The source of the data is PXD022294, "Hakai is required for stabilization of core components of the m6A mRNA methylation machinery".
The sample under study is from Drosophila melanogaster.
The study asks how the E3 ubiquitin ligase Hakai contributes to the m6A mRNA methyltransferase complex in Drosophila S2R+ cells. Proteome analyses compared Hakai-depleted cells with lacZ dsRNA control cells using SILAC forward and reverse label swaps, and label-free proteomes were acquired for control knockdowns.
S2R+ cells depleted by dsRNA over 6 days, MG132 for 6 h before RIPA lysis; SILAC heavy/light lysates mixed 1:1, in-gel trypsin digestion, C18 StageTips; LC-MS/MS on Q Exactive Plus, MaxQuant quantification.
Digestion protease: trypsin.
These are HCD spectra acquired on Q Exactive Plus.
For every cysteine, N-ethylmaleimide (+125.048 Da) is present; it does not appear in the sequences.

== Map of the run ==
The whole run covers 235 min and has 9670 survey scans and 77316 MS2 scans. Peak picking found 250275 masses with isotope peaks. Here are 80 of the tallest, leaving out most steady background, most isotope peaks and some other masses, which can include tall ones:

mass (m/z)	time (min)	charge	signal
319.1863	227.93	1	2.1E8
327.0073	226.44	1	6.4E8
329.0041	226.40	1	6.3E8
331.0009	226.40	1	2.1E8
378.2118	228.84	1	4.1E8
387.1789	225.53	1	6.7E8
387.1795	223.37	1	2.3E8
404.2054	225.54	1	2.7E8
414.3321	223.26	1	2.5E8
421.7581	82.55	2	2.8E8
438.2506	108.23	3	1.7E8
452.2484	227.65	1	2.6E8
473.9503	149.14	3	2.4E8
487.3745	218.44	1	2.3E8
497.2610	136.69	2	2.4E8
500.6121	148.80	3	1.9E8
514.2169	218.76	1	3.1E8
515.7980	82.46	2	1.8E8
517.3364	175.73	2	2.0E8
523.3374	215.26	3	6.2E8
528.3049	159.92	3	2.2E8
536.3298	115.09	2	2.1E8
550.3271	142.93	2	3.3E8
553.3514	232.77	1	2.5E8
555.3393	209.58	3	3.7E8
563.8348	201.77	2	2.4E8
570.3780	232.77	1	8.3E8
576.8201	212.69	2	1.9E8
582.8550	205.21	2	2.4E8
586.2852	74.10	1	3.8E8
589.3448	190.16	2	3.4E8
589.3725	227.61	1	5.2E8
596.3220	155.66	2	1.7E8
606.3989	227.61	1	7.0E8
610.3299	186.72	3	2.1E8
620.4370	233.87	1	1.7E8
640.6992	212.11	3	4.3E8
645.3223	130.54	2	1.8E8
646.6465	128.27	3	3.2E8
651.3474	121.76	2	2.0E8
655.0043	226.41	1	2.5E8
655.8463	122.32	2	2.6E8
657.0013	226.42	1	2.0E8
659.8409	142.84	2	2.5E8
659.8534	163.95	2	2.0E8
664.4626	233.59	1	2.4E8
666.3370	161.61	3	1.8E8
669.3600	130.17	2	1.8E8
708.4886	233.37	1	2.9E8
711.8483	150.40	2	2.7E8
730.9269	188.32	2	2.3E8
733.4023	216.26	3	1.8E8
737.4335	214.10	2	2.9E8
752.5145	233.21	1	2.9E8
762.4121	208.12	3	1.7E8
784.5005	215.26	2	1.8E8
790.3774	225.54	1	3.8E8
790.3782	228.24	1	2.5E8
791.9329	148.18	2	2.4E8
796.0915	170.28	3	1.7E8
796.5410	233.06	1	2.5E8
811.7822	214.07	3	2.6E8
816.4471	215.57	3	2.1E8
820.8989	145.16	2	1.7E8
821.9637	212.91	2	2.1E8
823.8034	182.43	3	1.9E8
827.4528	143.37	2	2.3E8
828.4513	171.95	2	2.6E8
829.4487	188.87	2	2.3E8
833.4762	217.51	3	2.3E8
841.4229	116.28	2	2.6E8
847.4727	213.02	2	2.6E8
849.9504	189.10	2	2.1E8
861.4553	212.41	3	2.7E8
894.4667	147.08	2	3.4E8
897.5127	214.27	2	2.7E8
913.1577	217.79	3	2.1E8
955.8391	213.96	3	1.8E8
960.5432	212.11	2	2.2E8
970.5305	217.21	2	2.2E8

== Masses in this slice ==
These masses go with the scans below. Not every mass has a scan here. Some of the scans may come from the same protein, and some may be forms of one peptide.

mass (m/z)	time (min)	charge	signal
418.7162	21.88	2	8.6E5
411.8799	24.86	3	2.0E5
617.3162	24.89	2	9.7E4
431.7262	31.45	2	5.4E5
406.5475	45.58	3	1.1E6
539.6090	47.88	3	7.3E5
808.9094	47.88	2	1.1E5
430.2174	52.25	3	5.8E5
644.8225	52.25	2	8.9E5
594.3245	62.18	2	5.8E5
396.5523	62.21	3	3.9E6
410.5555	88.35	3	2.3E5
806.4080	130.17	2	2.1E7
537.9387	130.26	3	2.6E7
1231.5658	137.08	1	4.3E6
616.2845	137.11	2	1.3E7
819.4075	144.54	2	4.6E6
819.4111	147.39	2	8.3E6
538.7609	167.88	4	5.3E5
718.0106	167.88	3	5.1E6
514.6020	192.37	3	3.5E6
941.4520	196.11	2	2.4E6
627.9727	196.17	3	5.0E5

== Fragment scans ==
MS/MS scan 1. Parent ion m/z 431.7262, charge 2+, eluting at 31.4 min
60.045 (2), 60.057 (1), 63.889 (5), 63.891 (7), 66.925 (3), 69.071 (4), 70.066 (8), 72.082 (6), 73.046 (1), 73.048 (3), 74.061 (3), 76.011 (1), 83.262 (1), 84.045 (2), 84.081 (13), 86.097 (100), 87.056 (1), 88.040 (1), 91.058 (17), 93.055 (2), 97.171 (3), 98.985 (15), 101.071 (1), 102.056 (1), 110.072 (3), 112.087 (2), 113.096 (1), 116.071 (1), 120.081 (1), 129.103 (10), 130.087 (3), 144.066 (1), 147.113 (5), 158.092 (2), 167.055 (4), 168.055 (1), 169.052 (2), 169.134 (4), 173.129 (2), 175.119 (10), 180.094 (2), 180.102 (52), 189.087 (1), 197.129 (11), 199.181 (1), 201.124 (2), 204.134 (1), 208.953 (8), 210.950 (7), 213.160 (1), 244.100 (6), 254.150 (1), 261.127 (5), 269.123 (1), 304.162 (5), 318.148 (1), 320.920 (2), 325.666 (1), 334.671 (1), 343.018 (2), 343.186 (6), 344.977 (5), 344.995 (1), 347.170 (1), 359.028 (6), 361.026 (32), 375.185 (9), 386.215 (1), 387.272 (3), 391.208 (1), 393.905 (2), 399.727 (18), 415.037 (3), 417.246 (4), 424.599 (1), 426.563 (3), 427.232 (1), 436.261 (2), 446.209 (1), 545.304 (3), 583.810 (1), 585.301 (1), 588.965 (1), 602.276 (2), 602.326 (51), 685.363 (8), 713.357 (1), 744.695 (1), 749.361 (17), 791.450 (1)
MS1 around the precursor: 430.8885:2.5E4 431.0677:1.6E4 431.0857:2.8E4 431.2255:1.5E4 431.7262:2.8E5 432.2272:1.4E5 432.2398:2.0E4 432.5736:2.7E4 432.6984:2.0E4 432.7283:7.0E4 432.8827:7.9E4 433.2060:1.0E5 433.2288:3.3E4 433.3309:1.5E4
ID: IM(ox)GQIER
Confidence: firm
Source protein: Chromatin-remodeling complex ATPase chain Iswi (Iswi, Q24368)
Labelled peaks: 84.045 immonium E-H2O; 86.097 immonium L/I; 101.071 immonium Q; 102.056 immonium E; 112.087 immonium R-NH3; 158.092 y1-NH3; 175.119 y1; 197.129 b2-CH4SO; 254.150 b3-CH4SO; 261.127 b2; 304.162 y2; 318.148 b3; 343.186 y6-CH4SO^2+; 375.185 y6^2+; 399.727 precursor-CH4SO^2+; 417.246 y3; 446.209 b4; 545.304 y4; 585.301 y5-NH3; 602.326 y5; 685.363 y6-CH4SO; 749.361 y6

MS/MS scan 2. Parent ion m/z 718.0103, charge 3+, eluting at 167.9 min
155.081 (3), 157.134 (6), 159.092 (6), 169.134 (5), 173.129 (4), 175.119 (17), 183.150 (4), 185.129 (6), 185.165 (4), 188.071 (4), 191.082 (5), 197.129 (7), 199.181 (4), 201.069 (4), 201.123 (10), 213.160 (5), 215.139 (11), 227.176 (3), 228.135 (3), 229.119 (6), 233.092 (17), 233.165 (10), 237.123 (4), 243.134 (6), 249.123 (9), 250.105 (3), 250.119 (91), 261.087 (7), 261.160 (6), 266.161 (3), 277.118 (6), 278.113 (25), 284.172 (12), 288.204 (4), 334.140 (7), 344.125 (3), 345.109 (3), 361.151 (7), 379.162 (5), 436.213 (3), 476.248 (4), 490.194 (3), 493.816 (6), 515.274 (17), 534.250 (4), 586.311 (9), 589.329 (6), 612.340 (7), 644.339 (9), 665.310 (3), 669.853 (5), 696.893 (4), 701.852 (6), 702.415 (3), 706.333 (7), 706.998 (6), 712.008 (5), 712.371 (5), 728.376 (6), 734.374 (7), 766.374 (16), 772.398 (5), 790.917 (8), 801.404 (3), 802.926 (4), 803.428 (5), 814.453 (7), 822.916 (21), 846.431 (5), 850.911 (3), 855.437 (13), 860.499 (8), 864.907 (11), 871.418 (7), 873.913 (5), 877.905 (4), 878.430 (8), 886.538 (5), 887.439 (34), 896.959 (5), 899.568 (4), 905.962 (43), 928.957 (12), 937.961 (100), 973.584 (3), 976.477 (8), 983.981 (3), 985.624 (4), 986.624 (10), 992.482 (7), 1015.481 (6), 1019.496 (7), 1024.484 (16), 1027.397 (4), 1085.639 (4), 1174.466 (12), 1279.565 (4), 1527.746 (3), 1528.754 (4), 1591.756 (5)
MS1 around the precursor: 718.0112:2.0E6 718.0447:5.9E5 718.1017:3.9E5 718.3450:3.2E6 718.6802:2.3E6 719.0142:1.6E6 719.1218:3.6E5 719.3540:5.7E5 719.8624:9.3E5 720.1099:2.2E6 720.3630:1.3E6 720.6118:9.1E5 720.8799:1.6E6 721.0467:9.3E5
ID: NYTEIEDRFLVCM(ox)LHK
Confidence: firm
Source protein: Chromatin-remodeling complex ATPase chain Iswi (Iswi, Q24368)
Labelled peaks: 185.165 internal-LV-CO; 213.160 internal-LV; 215.139 internal-EI-CO; 233.165 internal-FL-CO; 243.134 internal-EI; 250.119 a2; 261.087 b2-NH3; 261.160 internal-FL; 266.161 y2-H2O; 278.113 b2; 284.172 y2; 361.151 b3-H2O; 379.162 b3; 436.213 y6^2+; 490.194 b4-H2O; 612.340 y9-CH4SO^2+; 644.339 y9^2+; 669.853 y10-CH4SO^2+; 701.852 y10^2+; 712.008 precursor-H2O^3+; 734.374 y11-CH4SO^2+; 766.374 y11^2+; 790.917 y12-CH4SO^2+; 822.916 y12^2+; 855.437 y13-CH4SO^2+; 871.418 y6; 878.430 y13-H2O^2+; 887.439 y13^2+; 905.962 y14-CH4SO^2+; 928.957 y14-H2O^2+; 937.961 y14^2+; 1019.496 y15^2+

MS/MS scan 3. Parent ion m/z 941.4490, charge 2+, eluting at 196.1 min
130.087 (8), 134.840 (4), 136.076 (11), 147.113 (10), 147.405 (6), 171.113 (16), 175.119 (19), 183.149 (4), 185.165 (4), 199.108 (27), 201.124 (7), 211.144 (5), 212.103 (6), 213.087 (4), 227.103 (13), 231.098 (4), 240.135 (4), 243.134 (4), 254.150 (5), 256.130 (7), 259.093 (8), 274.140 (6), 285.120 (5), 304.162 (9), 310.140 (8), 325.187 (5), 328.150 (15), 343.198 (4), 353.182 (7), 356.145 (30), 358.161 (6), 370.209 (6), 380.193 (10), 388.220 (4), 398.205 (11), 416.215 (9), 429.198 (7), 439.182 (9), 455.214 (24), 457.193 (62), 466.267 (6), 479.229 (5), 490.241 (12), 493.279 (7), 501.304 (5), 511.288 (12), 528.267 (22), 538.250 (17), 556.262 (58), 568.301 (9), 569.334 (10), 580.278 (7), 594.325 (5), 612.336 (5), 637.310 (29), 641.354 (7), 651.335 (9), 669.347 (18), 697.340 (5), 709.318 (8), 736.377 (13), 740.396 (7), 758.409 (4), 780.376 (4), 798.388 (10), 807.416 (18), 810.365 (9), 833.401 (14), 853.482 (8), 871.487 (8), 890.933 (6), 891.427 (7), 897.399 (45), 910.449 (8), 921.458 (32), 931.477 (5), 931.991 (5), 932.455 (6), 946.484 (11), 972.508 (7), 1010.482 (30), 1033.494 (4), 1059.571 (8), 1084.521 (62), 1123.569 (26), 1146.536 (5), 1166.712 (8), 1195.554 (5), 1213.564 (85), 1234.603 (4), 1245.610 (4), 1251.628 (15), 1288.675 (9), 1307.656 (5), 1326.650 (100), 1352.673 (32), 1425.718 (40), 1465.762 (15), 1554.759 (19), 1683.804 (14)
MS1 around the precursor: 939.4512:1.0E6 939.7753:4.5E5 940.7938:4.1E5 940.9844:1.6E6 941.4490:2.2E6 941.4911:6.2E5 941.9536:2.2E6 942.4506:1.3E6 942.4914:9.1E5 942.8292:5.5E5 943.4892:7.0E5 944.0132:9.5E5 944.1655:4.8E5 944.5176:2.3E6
ID: TPEEVIEYNAVFWER
Confidence: good
Source protein: Chromatin-remodeling complex ATPase chain Iswi (Iswi, Q24368)
Labelled peaks: 136.076 immonium Y; 171.113 a2; 175.119 y1; 199.108 b2; 227.103 internal-PE; 231.098 internal-EE-CO; 243.134 internal-IE; 259.093 internal-EE; 304.162 y2; 310.140 b3-H2O; 328.150 b3; 356.145 internal-PEE; 358.161 internal-EEV; 429.198 a4; 439.182 b4-H2O; 455.214 internal-PEEV; 457.193 b4; 490.241 y3; 528.267 a5; 538.250 b5-H2O; 556.262 b5; 568.301 internal-PEEVI; 637.310 y4; 641.354 a6; 651.335 b6-H2O; 669.347 b6; 697.340 internal-PEEVIE; 736.377 y5; 780.376 b7-H2O; 798.388 b7; 807.416 y6; 833.401 y13-H2O^2+; 890.933 y14^2+; 891.427 y14^2+ iso1; 921.458 y7; 932.455 precursor-H2O^2+; 1084.521 y8; 1146.536 b10; 1195.554 y9-H2O; 1213.564 y9; 1245.610 b11; 1326.650 y10; 1425.718 y11; 1554.759 y12; 1683.804 y13
Another precursor seems to contribute: GSASLLTQLISTETNM(ox)AK/2 at m/z 940.98, with 147.113 y1; 416.215 b5; 479.229 y4; 580.278 y5; 709.318 y6; 758.409 b8; 810.365 y7; 871.487 b9; 897.399 y8; 1010.482 y9; 1123.569 y10; 1251.628 y11; 1352.673 y12; 1465.762 y13

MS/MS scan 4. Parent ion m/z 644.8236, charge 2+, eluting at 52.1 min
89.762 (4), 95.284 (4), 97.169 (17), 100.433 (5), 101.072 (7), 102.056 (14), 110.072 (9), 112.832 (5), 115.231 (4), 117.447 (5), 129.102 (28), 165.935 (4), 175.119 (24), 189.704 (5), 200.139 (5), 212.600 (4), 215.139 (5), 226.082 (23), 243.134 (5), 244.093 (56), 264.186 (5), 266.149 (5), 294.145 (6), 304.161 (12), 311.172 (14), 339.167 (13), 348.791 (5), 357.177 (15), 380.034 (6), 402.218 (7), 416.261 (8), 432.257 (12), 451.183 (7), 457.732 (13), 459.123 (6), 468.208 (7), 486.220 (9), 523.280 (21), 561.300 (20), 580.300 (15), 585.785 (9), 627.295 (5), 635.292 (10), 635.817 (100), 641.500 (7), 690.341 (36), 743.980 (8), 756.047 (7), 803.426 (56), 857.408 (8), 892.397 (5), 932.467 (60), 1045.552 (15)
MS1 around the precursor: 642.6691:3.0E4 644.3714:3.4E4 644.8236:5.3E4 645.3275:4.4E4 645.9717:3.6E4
ID: ENIELEEKER
Confidence: firm
Source protein: Chromatin-remodeling complex ATPase chain Iswi (Iswi, Q24368)
Labelled peaks: 102.056 a1; 175.119 y1; 215.139 internal-IE-CO; 226.082 b2-H2O; 243.134 internal-IE; 244.093 b2; 304.161 y2; 339.167 b3-H2O; 357.177 b3; 402.218 y6^2+; 432.257 y3; 457.732 y7-H2O^2+; 468.208 b4-H2O; 486.220 b4; 523.280 y8^2+; 561.300 y4; 580.300 y9^2+; 635.817 precursor-H2O^2+; 690.341 y5; 803.426 y6; 932.467 y7; 1045.552 y8

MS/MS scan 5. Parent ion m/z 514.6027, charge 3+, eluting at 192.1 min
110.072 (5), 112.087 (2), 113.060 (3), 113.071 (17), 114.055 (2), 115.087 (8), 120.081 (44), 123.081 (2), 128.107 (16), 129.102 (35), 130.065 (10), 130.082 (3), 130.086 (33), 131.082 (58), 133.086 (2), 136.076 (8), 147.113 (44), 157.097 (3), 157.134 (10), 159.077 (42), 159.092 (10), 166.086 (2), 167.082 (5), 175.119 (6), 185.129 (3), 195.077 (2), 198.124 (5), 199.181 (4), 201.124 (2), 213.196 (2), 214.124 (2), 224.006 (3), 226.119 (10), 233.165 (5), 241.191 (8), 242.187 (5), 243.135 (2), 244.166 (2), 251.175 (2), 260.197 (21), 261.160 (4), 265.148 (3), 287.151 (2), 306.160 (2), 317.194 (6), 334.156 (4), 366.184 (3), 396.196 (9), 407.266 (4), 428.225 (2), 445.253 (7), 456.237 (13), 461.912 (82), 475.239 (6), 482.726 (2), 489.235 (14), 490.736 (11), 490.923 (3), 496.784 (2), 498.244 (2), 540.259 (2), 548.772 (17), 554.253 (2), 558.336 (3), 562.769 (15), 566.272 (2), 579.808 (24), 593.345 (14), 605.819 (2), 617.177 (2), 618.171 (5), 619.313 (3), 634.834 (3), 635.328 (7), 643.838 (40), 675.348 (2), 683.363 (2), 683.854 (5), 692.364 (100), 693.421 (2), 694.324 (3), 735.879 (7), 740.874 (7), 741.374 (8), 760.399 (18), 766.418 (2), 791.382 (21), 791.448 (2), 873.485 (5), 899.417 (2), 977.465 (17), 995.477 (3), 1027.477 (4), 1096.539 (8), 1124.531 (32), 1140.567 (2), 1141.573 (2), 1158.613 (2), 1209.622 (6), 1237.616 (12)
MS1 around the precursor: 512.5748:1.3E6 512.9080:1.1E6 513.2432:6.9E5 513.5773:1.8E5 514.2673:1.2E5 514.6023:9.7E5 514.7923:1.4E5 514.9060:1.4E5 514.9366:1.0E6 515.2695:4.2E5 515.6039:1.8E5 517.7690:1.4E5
ID: ASPQFRFDWFIK
Confidence: firm
Source protein: Chromatin-remodeling complex ATPase chain Iswi (Iswi, Q24368)
Labelled peaks: 112.087 immonium R-NH3; 120.081 immonium F; 129.102 y1-H2O; 130.086 y1-NH3; 131.082 a2; 147.113 y1; 159.077 b2; 159.092 immonium W; 198.124 internal-PQ-CO; 226.119 internal-PQ; 233.165 internal-FI-CO; 242.187 y2-H2O; 260.197 y2; 261.160 internal-FI; 306.160 internal-WF-CO; 334.156 internal-WF; 407.266 y3; 428.225 y6^2+; 461.912 y10^3+; 490.923 y11^3+; 566.272 internal-FRFD; 579.808 y8^2+; 593.345 y4; 634.834 y9-H2O^2+; 635.328 y9-NH3^2+; 643.838 y9^2+; 683.363 y10-H2O^2+; 683.854 y10-NH3^2+; 692.364 y10^2+; 735.879 y11^2+; 791.382 internal-PQFRFD; 1141.573 y8-NH3; 1158.613 y8

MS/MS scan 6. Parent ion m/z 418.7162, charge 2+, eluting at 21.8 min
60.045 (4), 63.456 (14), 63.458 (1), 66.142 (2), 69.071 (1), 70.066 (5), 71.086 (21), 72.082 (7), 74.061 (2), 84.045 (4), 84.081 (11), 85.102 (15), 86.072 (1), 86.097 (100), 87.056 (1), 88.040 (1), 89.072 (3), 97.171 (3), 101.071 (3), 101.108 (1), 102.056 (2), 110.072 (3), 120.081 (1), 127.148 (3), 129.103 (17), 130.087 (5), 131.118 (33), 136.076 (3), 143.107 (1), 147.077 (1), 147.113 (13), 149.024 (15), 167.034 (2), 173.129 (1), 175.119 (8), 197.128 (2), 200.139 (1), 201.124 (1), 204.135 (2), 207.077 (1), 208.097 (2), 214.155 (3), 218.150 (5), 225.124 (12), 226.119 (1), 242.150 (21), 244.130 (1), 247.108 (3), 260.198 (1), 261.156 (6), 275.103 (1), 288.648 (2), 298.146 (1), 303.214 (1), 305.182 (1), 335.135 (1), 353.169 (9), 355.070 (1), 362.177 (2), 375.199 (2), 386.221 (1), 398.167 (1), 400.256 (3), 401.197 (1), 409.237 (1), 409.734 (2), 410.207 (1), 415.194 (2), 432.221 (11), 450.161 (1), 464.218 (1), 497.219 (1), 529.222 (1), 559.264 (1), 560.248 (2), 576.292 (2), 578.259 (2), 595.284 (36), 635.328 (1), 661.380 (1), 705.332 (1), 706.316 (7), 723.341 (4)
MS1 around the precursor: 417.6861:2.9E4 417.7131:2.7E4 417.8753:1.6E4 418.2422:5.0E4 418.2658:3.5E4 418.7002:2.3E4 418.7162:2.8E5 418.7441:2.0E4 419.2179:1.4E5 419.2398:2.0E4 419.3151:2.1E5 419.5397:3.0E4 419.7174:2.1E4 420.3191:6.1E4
ID: LQYGNNK
Confidence: firm
Source protein: Chromatin-remodeling complex ATPase chain Iswi (Iswi, Q24368)
Labelled peaks: 84.045 immonium Q-NH3; 84.081 immonium K-NH3; 86.097 immonium L/I; 87.056 immonium N; 101.071 immonium Q; 101.108 immonium K; 129.103 y1-H2O; 130.087 y1-NH3; 136.076 immonium Y; 147.113 y1; 214.155 a2; 225.124 b2-NH3; 242.150 b2; 244.130 y2-NH3; 261.156 y2; 298.146 y5^2+; 335.135 internal-YGN; 362.177 y6^2+; 375.199 y3; 410.207 precursor-NH3^2+; 415.194 y4-NH3; 432.221 y4; 578.259 y5-NH3; 595.284 y5; 706.316 y6-NH3; 723.341 y6

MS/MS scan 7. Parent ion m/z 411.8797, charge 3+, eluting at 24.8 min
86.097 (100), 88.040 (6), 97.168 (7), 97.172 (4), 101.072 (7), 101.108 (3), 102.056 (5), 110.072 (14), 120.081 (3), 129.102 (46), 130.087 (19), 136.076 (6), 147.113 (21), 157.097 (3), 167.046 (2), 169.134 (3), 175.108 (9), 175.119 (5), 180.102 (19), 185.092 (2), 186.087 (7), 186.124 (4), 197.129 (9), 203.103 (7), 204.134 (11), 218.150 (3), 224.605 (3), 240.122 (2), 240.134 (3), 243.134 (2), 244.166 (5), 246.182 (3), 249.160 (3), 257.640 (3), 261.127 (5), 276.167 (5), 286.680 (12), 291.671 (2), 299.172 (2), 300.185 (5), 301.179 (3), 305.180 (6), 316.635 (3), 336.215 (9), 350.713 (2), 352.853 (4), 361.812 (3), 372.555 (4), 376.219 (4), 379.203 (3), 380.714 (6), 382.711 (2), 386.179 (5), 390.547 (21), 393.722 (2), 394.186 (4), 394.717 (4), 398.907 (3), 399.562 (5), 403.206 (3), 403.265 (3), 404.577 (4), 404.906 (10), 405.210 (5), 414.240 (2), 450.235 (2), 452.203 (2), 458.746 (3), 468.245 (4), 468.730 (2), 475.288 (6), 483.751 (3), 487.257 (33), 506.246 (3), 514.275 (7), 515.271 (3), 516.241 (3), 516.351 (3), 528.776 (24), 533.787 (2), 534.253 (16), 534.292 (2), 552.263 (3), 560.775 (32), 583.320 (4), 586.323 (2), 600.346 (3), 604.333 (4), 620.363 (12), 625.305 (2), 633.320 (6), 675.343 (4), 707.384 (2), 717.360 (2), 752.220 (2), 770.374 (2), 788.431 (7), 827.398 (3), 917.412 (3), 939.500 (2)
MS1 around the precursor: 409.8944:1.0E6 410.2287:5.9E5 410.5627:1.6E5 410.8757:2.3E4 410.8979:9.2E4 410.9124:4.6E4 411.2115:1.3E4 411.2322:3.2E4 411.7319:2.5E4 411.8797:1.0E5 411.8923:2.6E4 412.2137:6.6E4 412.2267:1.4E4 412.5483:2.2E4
Against scan 1, the neutral mass is about 371.18 Da heavier. Shared peaks include scan 1's b2. Moved by the same mass, divided by the ion's charge: scan 1's y2 to 675.343 (y6 here), y3 to 788.431 (y7 here), y6^2+ to 560.775 (y10^2+ here).
ID: IM(ox)GQIERGEGK
Confidence: firm
Source protein: Chromatin-remodeling complex ATPase chain Iswi (Iswi, Q24368)
Labelled peaks: 86.097 immonium L/I; 101.072 immonium Q; 101.108 immonium K; 102.056 immonium E; 129.102 y1-H2O; 130.087 y1-NH3; 147.113 y1; 186.124 y2-H2O; 197.129 b2-CH4SO; 204.134 y2; 261.127 b2; 299.172 internal-GQI; 390.547 precursor-CH4SO^3+; 394.717 y7^2+; 450.235 y8-NH3^2+; 458.746 y8^2+; 487.257 y9^2+; 528.776 y10-CH4SO^2+; 552.263 y10-NH3^2+; 560.775 y10^2+; 675.343 y6; 788.431 y7

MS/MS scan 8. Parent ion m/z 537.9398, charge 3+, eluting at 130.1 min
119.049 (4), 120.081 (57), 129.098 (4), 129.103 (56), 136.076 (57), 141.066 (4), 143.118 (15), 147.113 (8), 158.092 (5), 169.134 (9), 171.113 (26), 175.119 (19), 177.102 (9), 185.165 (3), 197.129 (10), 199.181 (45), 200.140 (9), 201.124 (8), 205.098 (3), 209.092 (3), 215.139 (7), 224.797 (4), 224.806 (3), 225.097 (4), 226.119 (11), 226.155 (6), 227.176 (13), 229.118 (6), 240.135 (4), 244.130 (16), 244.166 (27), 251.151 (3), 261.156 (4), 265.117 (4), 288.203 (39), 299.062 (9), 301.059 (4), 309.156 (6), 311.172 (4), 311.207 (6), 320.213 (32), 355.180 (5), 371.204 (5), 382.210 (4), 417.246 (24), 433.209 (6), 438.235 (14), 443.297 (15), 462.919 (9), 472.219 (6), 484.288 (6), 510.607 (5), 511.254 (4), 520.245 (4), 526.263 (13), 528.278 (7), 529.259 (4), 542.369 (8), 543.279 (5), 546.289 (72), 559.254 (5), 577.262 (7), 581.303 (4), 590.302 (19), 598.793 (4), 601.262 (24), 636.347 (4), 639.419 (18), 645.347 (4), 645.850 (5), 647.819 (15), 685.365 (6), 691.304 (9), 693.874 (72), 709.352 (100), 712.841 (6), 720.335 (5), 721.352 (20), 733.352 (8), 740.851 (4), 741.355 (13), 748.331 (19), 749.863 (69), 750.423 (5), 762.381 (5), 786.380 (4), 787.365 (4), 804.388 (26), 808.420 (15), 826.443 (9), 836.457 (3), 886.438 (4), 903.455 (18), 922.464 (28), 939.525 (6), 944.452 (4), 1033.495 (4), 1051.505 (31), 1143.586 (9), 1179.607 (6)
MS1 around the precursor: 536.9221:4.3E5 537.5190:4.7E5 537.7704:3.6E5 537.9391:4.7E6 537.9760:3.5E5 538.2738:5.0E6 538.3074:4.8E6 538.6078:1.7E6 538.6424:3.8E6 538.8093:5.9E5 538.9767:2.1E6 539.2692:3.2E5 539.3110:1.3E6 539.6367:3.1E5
ID: LGFDKENVYEELR
Confidence: firm
Source protein: Chromatin-remodeling complex ATPase chain Iswi (Iswi, Q24368)
Labelled peaks: 120.081 immonium F; 136.076 immonium Y; 143.118 a2; 158.092 y1-NH3; 171.113 b2; 175.119 y1; 177.102 internal-GF-CO; 205.098 internal-GF; 244.130 internal-DK; 288.203 y2; 355.180 y5^2+; 417.246 y3; 433.209 b4; 520.245 internal-FDKE; 528.278 y4-H2O; 529.259 y4-NH3; 546.289 y4; 581.303 y9-H2O^2+; 590.302 y9^2+; 647.819 y10^2+; 709.352 y5; 712.841 y11-NH3^2+; 721.352 y11^2+; 740.851 y12-H2O^2+; 741.355 y12-NH3^2+; 749.863 y12^2+; 786.380 b7-H2O; 787.365 b7-NH3; 804.388 b7; 808.420 y6; 886.438 b8-NH3; 903.455 b8; 922.464 y7; 1033.495 y8-H2O; 1051.505 y8; 1179.607 y9

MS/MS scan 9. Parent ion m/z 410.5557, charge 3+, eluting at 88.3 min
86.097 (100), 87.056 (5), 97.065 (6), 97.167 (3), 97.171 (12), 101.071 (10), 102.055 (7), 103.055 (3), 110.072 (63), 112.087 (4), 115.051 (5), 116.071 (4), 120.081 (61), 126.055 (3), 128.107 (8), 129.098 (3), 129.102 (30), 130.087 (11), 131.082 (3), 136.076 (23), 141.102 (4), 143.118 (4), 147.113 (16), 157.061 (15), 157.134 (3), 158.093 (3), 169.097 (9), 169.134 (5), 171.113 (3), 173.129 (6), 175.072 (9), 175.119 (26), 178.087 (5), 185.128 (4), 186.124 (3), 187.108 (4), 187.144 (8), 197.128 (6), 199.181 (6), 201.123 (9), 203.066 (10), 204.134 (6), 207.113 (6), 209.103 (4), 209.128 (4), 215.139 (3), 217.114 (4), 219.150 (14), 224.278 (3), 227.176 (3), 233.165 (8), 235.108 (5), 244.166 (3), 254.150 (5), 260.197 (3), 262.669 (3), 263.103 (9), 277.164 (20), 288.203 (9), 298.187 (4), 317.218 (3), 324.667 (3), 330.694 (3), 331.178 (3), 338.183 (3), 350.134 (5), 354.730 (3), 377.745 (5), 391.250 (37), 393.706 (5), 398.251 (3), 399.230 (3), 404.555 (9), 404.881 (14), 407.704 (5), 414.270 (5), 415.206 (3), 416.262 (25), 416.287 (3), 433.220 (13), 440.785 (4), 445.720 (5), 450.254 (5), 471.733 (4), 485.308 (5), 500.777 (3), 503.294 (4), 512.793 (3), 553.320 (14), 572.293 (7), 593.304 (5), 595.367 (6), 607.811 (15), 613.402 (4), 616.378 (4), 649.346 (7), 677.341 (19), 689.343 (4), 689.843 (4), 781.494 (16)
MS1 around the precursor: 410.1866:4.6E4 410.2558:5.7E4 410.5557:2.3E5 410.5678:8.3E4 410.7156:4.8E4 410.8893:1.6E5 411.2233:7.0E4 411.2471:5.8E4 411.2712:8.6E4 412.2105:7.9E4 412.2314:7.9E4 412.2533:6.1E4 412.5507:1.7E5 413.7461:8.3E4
ID: (ac)-YRAPFHQLR
Confidence: good
Source protein: Chromatin-remodeling complex ATPase chain Iswi (Iswi, Q24368)
Labelled peaks: 86.097 immonium L/I; 101.071 immonium Q; 110.072 immonium H; 112.087 immonium R-NH3; 120.081 immonium F; 136.076 immonium Y; 141.102 internal-AP-CO; 158.093 y1-NH3; 169.097 internal-AP; 175.119 y1; 178.087 a1; 217.114 b3^2+; 277.164 y4^2+; 288.203 y2; 398.251 y3-H2O; 404.555 precursor-H2O^3+; 404.881 precursor-NH3^3+; 407.704 b6^2+; 415.206 b3-H2O; 416.262 y3; 433.220 b3; 471.733 b7^2+; 512.793 y8^2+; 553.320 y4; 649.346 a5; 677.341 b5

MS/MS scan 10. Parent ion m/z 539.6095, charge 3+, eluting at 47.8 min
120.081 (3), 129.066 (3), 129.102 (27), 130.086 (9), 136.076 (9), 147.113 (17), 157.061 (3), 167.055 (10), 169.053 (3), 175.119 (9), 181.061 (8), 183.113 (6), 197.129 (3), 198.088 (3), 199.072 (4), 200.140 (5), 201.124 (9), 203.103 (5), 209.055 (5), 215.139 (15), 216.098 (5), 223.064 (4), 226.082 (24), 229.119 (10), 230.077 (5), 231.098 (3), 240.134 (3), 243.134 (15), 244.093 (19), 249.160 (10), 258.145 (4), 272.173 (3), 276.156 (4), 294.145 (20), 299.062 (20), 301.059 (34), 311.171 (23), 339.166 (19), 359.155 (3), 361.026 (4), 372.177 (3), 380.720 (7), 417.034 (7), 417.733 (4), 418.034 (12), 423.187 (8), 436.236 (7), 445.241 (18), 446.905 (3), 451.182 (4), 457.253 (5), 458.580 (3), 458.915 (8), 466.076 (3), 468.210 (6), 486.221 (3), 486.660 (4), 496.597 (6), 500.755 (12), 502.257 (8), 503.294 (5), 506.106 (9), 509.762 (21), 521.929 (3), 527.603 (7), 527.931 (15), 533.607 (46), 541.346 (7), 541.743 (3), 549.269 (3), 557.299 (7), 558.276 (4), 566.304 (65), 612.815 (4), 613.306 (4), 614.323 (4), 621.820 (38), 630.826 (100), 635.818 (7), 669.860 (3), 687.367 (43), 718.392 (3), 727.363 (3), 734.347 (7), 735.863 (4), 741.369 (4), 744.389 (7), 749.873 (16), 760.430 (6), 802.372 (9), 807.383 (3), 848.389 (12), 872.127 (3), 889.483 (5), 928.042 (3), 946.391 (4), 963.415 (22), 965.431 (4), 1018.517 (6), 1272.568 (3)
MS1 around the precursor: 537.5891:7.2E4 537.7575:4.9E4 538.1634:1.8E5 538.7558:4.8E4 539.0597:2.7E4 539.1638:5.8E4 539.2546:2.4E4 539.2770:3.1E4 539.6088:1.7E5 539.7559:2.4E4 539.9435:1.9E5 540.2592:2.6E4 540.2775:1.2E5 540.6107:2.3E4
Against scan 4, this peptide measures about 328.17 Da heavier. Shared peaks include that scan's b2 and b4. Shifted by that mass, divided by the ion's charge: scan 4's y1 to 503.294 (y4 here), y3 to 760.430 (y6 here), y4 to 889.483 (y7 here), y5 to 1018.517 (y8 here), y6^2+ to 566.304 (y9^2+ here).
ID: ENIELEEKERAEK
Confidence: firm
Source protein: Chromatin-remodeling complex ATPase chain Iswi (Iswi, Q24368)
Labelled peaks: 129.102 y1-H2O; 130.086 y1-NH3; 147.113 y1; 215.139 internal-IE-CO; 216.098 a2; 226.082 b2-H2O; 243.134 internal-IE; 244.093 b2; 258.145 y2-H2O; 276.156 y2; 339.166 b3-H2O; 372.177 internal-ELE; 380.720 y6^2+; 436.236 y7-H2O^2+; 445.241 y7^2+; 458.580 y11^3+; 468.210 b4-H2O; 486.221 b4; 496.597 y12^3+; 500.755 y8-H2O^2+; 503.294 y4; 509.762 y8^2+; 533.607 precursor-H2O^3+; 557.299 y9-H2O^2+; 566.304 y9^2+; 614.323 y5-H2O; 621.820 y10-H2O^2+; 630.826 y10^2+; 635.818 b10^2+; 687.367 y11^2+; 735.863 b12^2+; 744.389 y12^2+; 760.430 y6; 889.483 y7; 1018.517 y8

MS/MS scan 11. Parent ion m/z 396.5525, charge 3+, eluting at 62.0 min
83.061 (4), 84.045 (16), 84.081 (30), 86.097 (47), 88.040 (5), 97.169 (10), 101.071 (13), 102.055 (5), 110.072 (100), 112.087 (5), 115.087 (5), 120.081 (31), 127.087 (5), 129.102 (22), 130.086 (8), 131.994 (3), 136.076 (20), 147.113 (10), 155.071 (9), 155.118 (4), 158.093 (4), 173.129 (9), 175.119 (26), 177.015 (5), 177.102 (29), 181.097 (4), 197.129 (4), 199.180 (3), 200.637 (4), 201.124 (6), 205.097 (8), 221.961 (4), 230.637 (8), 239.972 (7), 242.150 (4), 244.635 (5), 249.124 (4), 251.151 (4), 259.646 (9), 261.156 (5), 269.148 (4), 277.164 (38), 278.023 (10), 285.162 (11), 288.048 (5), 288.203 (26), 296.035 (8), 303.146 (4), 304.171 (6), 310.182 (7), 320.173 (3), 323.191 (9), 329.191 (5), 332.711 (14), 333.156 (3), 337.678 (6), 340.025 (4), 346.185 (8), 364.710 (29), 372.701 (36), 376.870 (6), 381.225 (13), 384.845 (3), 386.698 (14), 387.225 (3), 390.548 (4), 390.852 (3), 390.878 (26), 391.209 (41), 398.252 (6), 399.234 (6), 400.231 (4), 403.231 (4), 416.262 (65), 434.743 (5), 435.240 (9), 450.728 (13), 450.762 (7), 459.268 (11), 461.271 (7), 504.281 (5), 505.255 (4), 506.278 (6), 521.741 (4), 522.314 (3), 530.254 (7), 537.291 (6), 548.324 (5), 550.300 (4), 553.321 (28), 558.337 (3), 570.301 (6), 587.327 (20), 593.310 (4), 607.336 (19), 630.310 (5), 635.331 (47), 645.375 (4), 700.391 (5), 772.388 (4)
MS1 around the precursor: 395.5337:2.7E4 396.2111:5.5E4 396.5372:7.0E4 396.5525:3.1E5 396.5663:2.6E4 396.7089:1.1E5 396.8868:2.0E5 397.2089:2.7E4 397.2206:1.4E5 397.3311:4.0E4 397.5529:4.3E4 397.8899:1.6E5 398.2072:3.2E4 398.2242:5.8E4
Compared with scan 9, this peptide measures about 42.01 Da lighter. Shared peaks include scan 9's y1, y2, y3, y4 and y4^2+. Shifted by that mass, divided by the ion's charge: that scan's b3 to 391.209, b5 to 635.331, b6^2+ to 386.698, b7^2+ to 450.728.
ID: YRAPFHQLR
Confidence: firm
Source protein: Chromatin-remodeling complex ATPase chain Iswi (Iswi, Q24368)
Labelled peaks: 84.045 immonium Q-NH3; 86.097 immonium L/I; 101.071 immonium Q; 110.072 immonium H; 112.087 immonium R-NH3; 120.081 immonium F; 136.076 immonium Y; 158.093 y1-NH3; 175.119 y1; 242.150 internal-QL; 244.635 b4^2+; 277.164 y4^2+; 288.203 y2; 303.146 b2-NH3; 320.173 b2; 386.698 b6^2+; 390.548 precursor-H2O^3+; 390.878 precursor-NH3^3+; 391.209 b3; 398.252 y3-H2O; 399.234 y3-NH3; 416.262 y3; 434.743 y7^2+; 450.728 b7^2+; 504.281 y8-NH3^2+; 553.321 y4; 607.336 a5; 635.331 b5; 700.391 y5; 772.388 b6

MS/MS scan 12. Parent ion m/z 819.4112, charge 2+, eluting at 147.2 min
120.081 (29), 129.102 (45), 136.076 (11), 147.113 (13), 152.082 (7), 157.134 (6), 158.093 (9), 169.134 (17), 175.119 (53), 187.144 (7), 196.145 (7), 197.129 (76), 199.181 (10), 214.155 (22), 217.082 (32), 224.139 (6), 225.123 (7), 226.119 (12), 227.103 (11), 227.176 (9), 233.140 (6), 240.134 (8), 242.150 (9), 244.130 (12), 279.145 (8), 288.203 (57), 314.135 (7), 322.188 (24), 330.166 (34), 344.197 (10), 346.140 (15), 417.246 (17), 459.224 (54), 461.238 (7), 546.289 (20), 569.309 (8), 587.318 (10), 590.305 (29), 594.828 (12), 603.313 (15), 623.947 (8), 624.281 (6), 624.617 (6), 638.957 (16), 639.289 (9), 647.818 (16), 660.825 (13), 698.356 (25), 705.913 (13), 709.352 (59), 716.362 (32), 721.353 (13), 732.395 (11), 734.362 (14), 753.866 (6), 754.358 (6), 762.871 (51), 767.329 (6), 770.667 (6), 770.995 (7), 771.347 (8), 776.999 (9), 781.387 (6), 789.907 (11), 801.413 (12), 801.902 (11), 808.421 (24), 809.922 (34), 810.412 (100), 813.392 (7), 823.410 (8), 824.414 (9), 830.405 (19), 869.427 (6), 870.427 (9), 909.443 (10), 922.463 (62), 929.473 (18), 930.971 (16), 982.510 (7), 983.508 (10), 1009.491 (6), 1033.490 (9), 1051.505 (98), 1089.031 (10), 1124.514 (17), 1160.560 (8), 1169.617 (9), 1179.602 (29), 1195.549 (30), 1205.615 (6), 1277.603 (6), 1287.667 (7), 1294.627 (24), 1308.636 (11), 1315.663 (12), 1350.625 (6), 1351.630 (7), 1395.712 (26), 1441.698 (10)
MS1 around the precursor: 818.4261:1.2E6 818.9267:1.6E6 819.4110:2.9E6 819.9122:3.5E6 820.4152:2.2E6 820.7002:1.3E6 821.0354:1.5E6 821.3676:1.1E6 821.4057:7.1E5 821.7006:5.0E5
Against scan 8, this peptide measures about 26.01 Da heavier. Recurring here: that scan's y5, y6, y7, y8, y9, y9^2+, y10^2+ and y11^2+. Shifted by that mass: that scan's b2 to 197.129, b4 to 459.224, b7 to 830.405, b8 to 929.473.
ID: (+26)-LGFDKENVYEELR
Confidence: fair
Source protein: Chromatin-remodeling complex ATPase chain Iswi (Iswi, Q24368), if the peptide is right
Labelled peaks: 120.081 immonium F; 136.076 immonium Y; 158.093 y1-NH3; 169.134 a2; 175.119 y1; 197.129 b2; 244.130 internal-DK; 288.203 y2; 344.197 b3; 417.246 y3; 459.224 b4; 546.289 y4; 569.309 b5-H2O; 587.318 b5; 590.305 y9^2+; 647.818 y10^2+; 698.356 b6-H2O; 709.352 y5; 716.362 b6; 721.353 y11^2+; 808.421 y6; 810.412 precursor-H2O^2+; 830.405 b7; 922.463 y7; 929.473 b8; 1033.490 y8-H2O; 1051.505 y8; 1179.602 y9; 1277.603 y10-NH3; 1294.627 y10; 1350.625 b11; 1351.630 b11 iso1; 1441.698 y11

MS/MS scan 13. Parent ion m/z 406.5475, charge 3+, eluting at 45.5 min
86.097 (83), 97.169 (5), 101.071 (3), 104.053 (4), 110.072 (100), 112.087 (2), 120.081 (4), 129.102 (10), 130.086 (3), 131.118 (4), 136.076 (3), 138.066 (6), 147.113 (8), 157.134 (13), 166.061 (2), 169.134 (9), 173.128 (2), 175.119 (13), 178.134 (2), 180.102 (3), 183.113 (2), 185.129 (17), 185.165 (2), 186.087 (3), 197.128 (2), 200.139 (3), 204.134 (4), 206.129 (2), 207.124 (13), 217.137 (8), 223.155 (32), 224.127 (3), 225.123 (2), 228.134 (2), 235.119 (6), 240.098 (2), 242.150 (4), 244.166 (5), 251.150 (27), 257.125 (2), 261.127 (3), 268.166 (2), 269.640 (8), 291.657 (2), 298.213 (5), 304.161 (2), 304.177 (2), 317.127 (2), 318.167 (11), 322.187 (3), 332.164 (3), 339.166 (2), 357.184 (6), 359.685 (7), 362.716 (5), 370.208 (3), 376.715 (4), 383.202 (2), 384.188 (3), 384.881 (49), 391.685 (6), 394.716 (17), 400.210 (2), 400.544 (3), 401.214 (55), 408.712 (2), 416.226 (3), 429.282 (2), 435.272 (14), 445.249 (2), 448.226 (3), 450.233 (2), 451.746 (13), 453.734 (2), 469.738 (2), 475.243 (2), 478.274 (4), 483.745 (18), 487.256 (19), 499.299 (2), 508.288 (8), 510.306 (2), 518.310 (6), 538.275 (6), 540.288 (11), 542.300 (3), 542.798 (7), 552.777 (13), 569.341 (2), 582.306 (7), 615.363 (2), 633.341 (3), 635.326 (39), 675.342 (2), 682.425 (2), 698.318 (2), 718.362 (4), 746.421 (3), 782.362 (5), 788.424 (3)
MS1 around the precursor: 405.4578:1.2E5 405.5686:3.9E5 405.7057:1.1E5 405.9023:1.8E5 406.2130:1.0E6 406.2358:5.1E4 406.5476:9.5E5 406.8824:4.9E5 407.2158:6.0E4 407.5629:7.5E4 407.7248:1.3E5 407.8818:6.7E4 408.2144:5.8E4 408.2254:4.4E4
ID: HLALM(ox)PHPER with an M+1 precursor
Confidence: good
Lower-ranked matches: IMGQIERGEGK - speculative
Source protein: Phosphoribosylformylglycinamidine synthase (Pfas, P35421)
Labelled peaks for the leading candidate: 86.097 immonium L/I; 104.053 immonium M; 110.072 immonium H; 112.087 immonium R-NH3; 157.134 internal-LA-CO; 175.119 y1; 185.129 internal-LA; 207.124 internal-PH-CO; 223.155 a2; 235.119 internal-PH; 251.150 b2; 261.127 y4-NH3^2+; 269.640 y4^2+; 291.657 b5^2+; 298.213 internal-LAL; 304.161 y2; 304.177 b3-H2O; 318.167 y5^2+; 322.187 b3; 332.164 internal-ALM(ox); 359.685 y6-CH4SO^2+; 383.202 y3-H2O; 384.188 y3-NH3; 384.881 precursor-CH4SO^3+; 391.685 y6^2+; 400.210 precursor-H2O^3+; 400.544 precursor-H2O^3+ iso1; 401.214 y3; 408.712 b7^2+; 416.226 y7-CH4SO^2+; 435.272 b4; 445.249 internal-LALM(ox); 448.226 y7^2+; 451.746 y8-CH4SO^2+; 483.745 y8^2+; 508.288 y9-CH4SO^2+; 518.310 b5-CH4SO; 538.275 y4; 540.288 y9^2+; 582.306 b5; 615.363 b6-CH4SO; 635.326 y5; 718.362 y6-CH4SO; 782.362 y6

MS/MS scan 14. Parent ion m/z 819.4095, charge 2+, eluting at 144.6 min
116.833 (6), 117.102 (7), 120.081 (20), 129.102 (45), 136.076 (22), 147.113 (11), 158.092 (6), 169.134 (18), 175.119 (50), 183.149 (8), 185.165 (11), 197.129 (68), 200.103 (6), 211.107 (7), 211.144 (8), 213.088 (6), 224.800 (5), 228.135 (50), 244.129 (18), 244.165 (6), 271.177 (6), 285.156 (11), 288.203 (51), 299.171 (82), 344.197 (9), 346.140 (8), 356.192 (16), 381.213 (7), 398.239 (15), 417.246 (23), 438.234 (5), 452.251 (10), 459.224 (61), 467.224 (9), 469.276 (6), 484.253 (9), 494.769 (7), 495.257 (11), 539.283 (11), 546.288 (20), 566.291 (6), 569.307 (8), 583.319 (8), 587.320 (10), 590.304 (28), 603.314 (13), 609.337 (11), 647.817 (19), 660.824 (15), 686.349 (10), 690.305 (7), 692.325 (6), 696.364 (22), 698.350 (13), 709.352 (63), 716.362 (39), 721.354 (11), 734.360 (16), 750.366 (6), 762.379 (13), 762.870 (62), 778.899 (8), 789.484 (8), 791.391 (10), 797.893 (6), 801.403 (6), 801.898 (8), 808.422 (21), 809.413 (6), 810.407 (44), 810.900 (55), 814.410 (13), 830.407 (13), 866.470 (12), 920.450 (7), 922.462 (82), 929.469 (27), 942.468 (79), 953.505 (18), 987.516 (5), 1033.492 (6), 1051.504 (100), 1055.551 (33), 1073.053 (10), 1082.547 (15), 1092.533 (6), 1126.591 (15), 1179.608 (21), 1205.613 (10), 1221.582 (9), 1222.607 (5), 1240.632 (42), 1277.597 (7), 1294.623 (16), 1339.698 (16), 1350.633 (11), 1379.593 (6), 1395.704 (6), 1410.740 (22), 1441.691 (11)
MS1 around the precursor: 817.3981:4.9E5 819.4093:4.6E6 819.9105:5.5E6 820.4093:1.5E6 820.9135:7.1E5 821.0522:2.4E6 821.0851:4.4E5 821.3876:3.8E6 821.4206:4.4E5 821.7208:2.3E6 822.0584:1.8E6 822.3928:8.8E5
Against scan 8, the neutral mass is about 26.01 Da heavier. The peaks in common include that scan's y5, y6, y7, y8, y9, y9^2+, y10^2+ and y11^2+. Shifted by that mass: scan 8's b4 to 459.224, b7 to 830.407, b8 to 929.469.
ID: (+26)-LGFDKENVYEELR
Confidence: good
Source protein: Chromatin-remodeling complex ATPase chain Iswi (Iswi, Q24368)
Labelled peaks: 120.081 immonium F; 136.076 immonium Y; 158.092 y1-NH3; 169.134 a2; 175.119 y1; 197.129 b2; 244.129 internal-DK; 271.177 y2-NH3; 288.203 y2; 344.197 b3; 417.246 y3; 459.224 b4; 546.288 y4; 569.307 b5-H2O; 587.320 b5; 590.304 y9^2+; 647.817 y10^2+; 692.325 y5-NH3; 698.350 b6-H2O; 709.352 y5; 716.362 b6; 721.354 y11^2+; 791.391 y6-NH3; 808.422 y6; 810.407 precursor-H2O^2+; 810.900 precursor-NH3^2+; 830.407 b7; 922.462 y7; 929.469 b8; 1033.492 y8-H2O; 1051.504 y8; 1092.533 b9; 1179.608 y9; 1221.582 b10; 1277.597 y10-NH3; 1294.623 y10; 1350.633 b11; 1441.691 y11

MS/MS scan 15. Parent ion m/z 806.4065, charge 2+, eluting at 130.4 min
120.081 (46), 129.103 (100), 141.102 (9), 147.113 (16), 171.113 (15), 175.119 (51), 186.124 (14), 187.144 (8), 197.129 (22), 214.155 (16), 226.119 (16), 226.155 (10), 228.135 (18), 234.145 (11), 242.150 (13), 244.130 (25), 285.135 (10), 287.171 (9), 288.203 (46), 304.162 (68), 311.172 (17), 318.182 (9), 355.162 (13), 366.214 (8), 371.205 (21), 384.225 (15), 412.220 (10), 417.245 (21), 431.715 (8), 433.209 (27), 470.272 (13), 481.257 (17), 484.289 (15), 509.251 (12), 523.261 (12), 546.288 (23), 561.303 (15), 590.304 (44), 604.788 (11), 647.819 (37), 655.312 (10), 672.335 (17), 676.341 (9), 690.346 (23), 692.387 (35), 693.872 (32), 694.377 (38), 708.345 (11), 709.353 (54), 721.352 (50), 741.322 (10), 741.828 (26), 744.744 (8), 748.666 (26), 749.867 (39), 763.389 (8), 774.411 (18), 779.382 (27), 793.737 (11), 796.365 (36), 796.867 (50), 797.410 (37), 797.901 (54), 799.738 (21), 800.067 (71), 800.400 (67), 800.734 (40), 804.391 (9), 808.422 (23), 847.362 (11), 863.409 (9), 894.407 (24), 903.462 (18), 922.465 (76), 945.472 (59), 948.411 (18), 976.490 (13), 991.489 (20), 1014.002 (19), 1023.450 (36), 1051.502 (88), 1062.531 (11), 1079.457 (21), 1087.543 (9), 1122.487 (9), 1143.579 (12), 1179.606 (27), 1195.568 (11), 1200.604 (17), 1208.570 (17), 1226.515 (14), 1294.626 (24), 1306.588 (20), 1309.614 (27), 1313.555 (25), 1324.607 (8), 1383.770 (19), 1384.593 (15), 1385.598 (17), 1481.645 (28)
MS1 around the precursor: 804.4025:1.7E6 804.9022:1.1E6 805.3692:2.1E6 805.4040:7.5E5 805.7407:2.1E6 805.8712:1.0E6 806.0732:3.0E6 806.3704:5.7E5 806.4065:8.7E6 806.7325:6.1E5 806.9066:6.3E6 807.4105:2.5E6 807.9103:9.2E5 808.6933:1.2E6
Same neutral mass as scan 8, in a different charge state and at about the same time. The peaks in common include that scan's y6, y7, y8, y9, y9^2+, y10^2+, y11^2+ and y12^2+.
ID: LGFDKENVYEELR
Confidence: firm
Source protein: Chromatin-remodeling complex ATPase chain Iswi (Iswi, Q24368)
Labelled peaks: 120.081 immonium F; 171.113 b2; 175.119 y1; 288.203 y2; 318.182 b3; 417.245 y3; 433.209 b4; 546.288 y4; 561.303 b5; 590.304 y9^2+; 647.819 y10^2+; 672.335 b6-H2O; 690.346 b6; 709.353 y5; 721.352 y11^2+; 749.867 y12^2+; 804.391 b7; 808.422 y6; 903.462 b8; 922.465 y7; 1051.502 y8; 1179.606 y9; 1195.568 b10; 1294.626 y10; 1306.588 b11-H2O; 1324.607 b11
Another precursor seems to contribute: QLFHPEQLITGKEDAANNYAR/3 at m/z 805.74, with 242.150 b2; 523.261 y4; 708.345 y6; 779.382 y7; 894.407 y8; 1023.450 y9; 1208.570 y11; 1309.614 y12

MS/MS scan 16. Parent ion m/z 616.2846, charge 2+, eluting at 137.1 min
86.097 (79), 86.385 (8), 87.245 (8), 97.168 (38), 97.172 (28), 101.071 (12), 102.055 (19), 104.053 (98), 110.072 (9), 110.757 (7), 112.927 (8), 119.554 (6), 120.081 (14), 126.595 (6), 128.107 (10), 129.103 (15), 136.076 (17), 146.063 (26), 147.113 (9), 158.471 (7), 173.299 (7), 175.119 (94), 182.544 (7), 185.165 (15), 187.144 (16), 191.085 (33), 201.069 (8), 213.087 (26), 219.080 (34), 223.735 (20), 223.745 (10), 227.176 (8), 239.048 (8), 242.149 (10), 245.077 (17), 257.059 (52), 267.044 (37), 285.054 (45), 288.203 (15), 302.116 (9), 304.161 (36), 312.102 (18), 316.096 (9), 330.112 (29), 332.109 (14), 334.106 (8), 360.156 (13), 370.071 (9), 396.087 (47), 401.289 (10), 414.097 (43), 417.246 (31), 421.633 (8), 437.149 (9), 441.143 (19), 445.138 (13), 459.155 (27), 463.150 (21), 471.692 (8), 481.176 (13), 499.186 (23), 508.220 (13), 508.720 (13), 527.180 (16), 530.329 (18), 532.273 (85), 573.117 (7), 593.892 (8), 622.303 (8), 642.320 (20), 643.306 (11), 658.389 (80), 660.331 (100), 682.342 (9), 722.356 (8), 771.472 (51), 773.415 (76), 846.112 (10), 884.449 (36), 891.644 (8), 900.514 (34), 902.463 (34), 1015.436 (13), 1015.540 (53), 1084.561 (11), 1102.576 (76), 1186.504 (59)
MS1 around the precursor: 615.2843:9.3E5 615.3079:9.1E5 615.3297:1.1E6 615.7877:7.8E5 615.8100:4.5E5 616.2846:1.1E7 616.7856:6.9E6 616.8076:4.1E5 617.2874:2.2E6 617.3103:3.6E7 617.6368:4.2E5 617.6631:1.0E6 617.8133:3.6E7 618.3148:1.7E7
ID: CTELQDIER
Confidence: firm
Source protein: Chromatin-remodeling complex ATPase chain Iswi (Iswi, Q24368)
Labelled peaks: 86.097 immonium L/I; 101.071 immonium Q; 102.055 immonium E; 175.119 y1; 201.069 a1; 302.116 a2; 304.161 y2; 312.102 b2-H2O; 330.112 b2; 417.246 y3; 441.143 b3-H2O; 459.155 b3; 532.273 y4; 642.320 y5-H2O; 643.306 y5-NH3; 660.331 y5; 773.415 y6; 884.449 y7-H2O; 902.463 y7

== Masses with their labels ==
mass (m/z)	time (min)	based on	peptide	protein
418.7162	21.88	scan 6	LQYGNNK	Iswi
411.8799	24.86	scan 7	IM(ox)GQIERGEGK	Iswi
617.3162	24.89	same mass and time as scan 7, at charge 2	IM(ox)GQIERGEGK	Iswi
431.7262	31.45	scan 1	IM(ox)GQIER	Iswi
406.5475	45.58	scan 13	HLALM(ox)PHPER with an M+1 precursor	Pfas
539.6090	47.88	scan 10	ENIELEEKERAEK	Iswi
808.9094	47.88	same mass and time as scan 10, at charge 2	ENIELEEKERAEK	Iswi
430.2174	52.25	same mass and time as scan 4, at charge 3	ENIELEEKER	Iswi
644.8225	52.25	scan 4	ENIELEEKER	Iswi
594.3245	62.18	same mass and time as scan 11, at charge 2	YRAPFHQLR	Iswi
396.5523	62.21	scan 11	YRAPFHQLR	Iswi
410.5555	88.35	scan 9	(ac)-YRAPFHQLR	Iswi
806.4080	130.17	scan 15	LGFDKENVYEELR	Iswi
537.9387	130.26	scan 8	LGFDKENVYEELR	Iswi
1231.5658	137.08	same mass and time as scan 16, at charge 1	CTELQDIER	Iswi
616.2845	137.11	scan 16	CTELQDIER	Iswi
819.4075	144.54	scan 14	(+26)-LGFDKENVYEELR	Iswi
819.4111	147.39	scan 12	(+26)-LGFDKENVYEELR (uncertain)	Iswi, if the peptide is right
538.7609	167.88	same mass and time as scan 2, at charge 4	NYTEIEDRFLVCM(ox)LHK	Iswi
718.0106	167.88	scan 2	NYTEIEDRFLVCM(ox)LHK	Iswi
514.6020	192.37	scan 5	ASPQFRFDWFIK	Iswi
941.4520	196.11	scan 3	TPEEVIEYNAVFWER	Iswi
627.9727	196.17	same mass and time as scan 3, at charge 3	TPEEVIEYNAVFWER	Iswi

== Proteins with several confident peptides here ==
- Scans 1, 2, 3, 4, 5, 6, 7, 8, 9, 10, 11, 14, 15 and 16: 11 peptides of Chromatin-remodeling complex ATPase chain Iswi (Iswi, Q24368). These scans cover residues 831-865, 883-898, 901-929, 934-945 and 966-978 of its 1027 residues. Scan 12 may belong here too.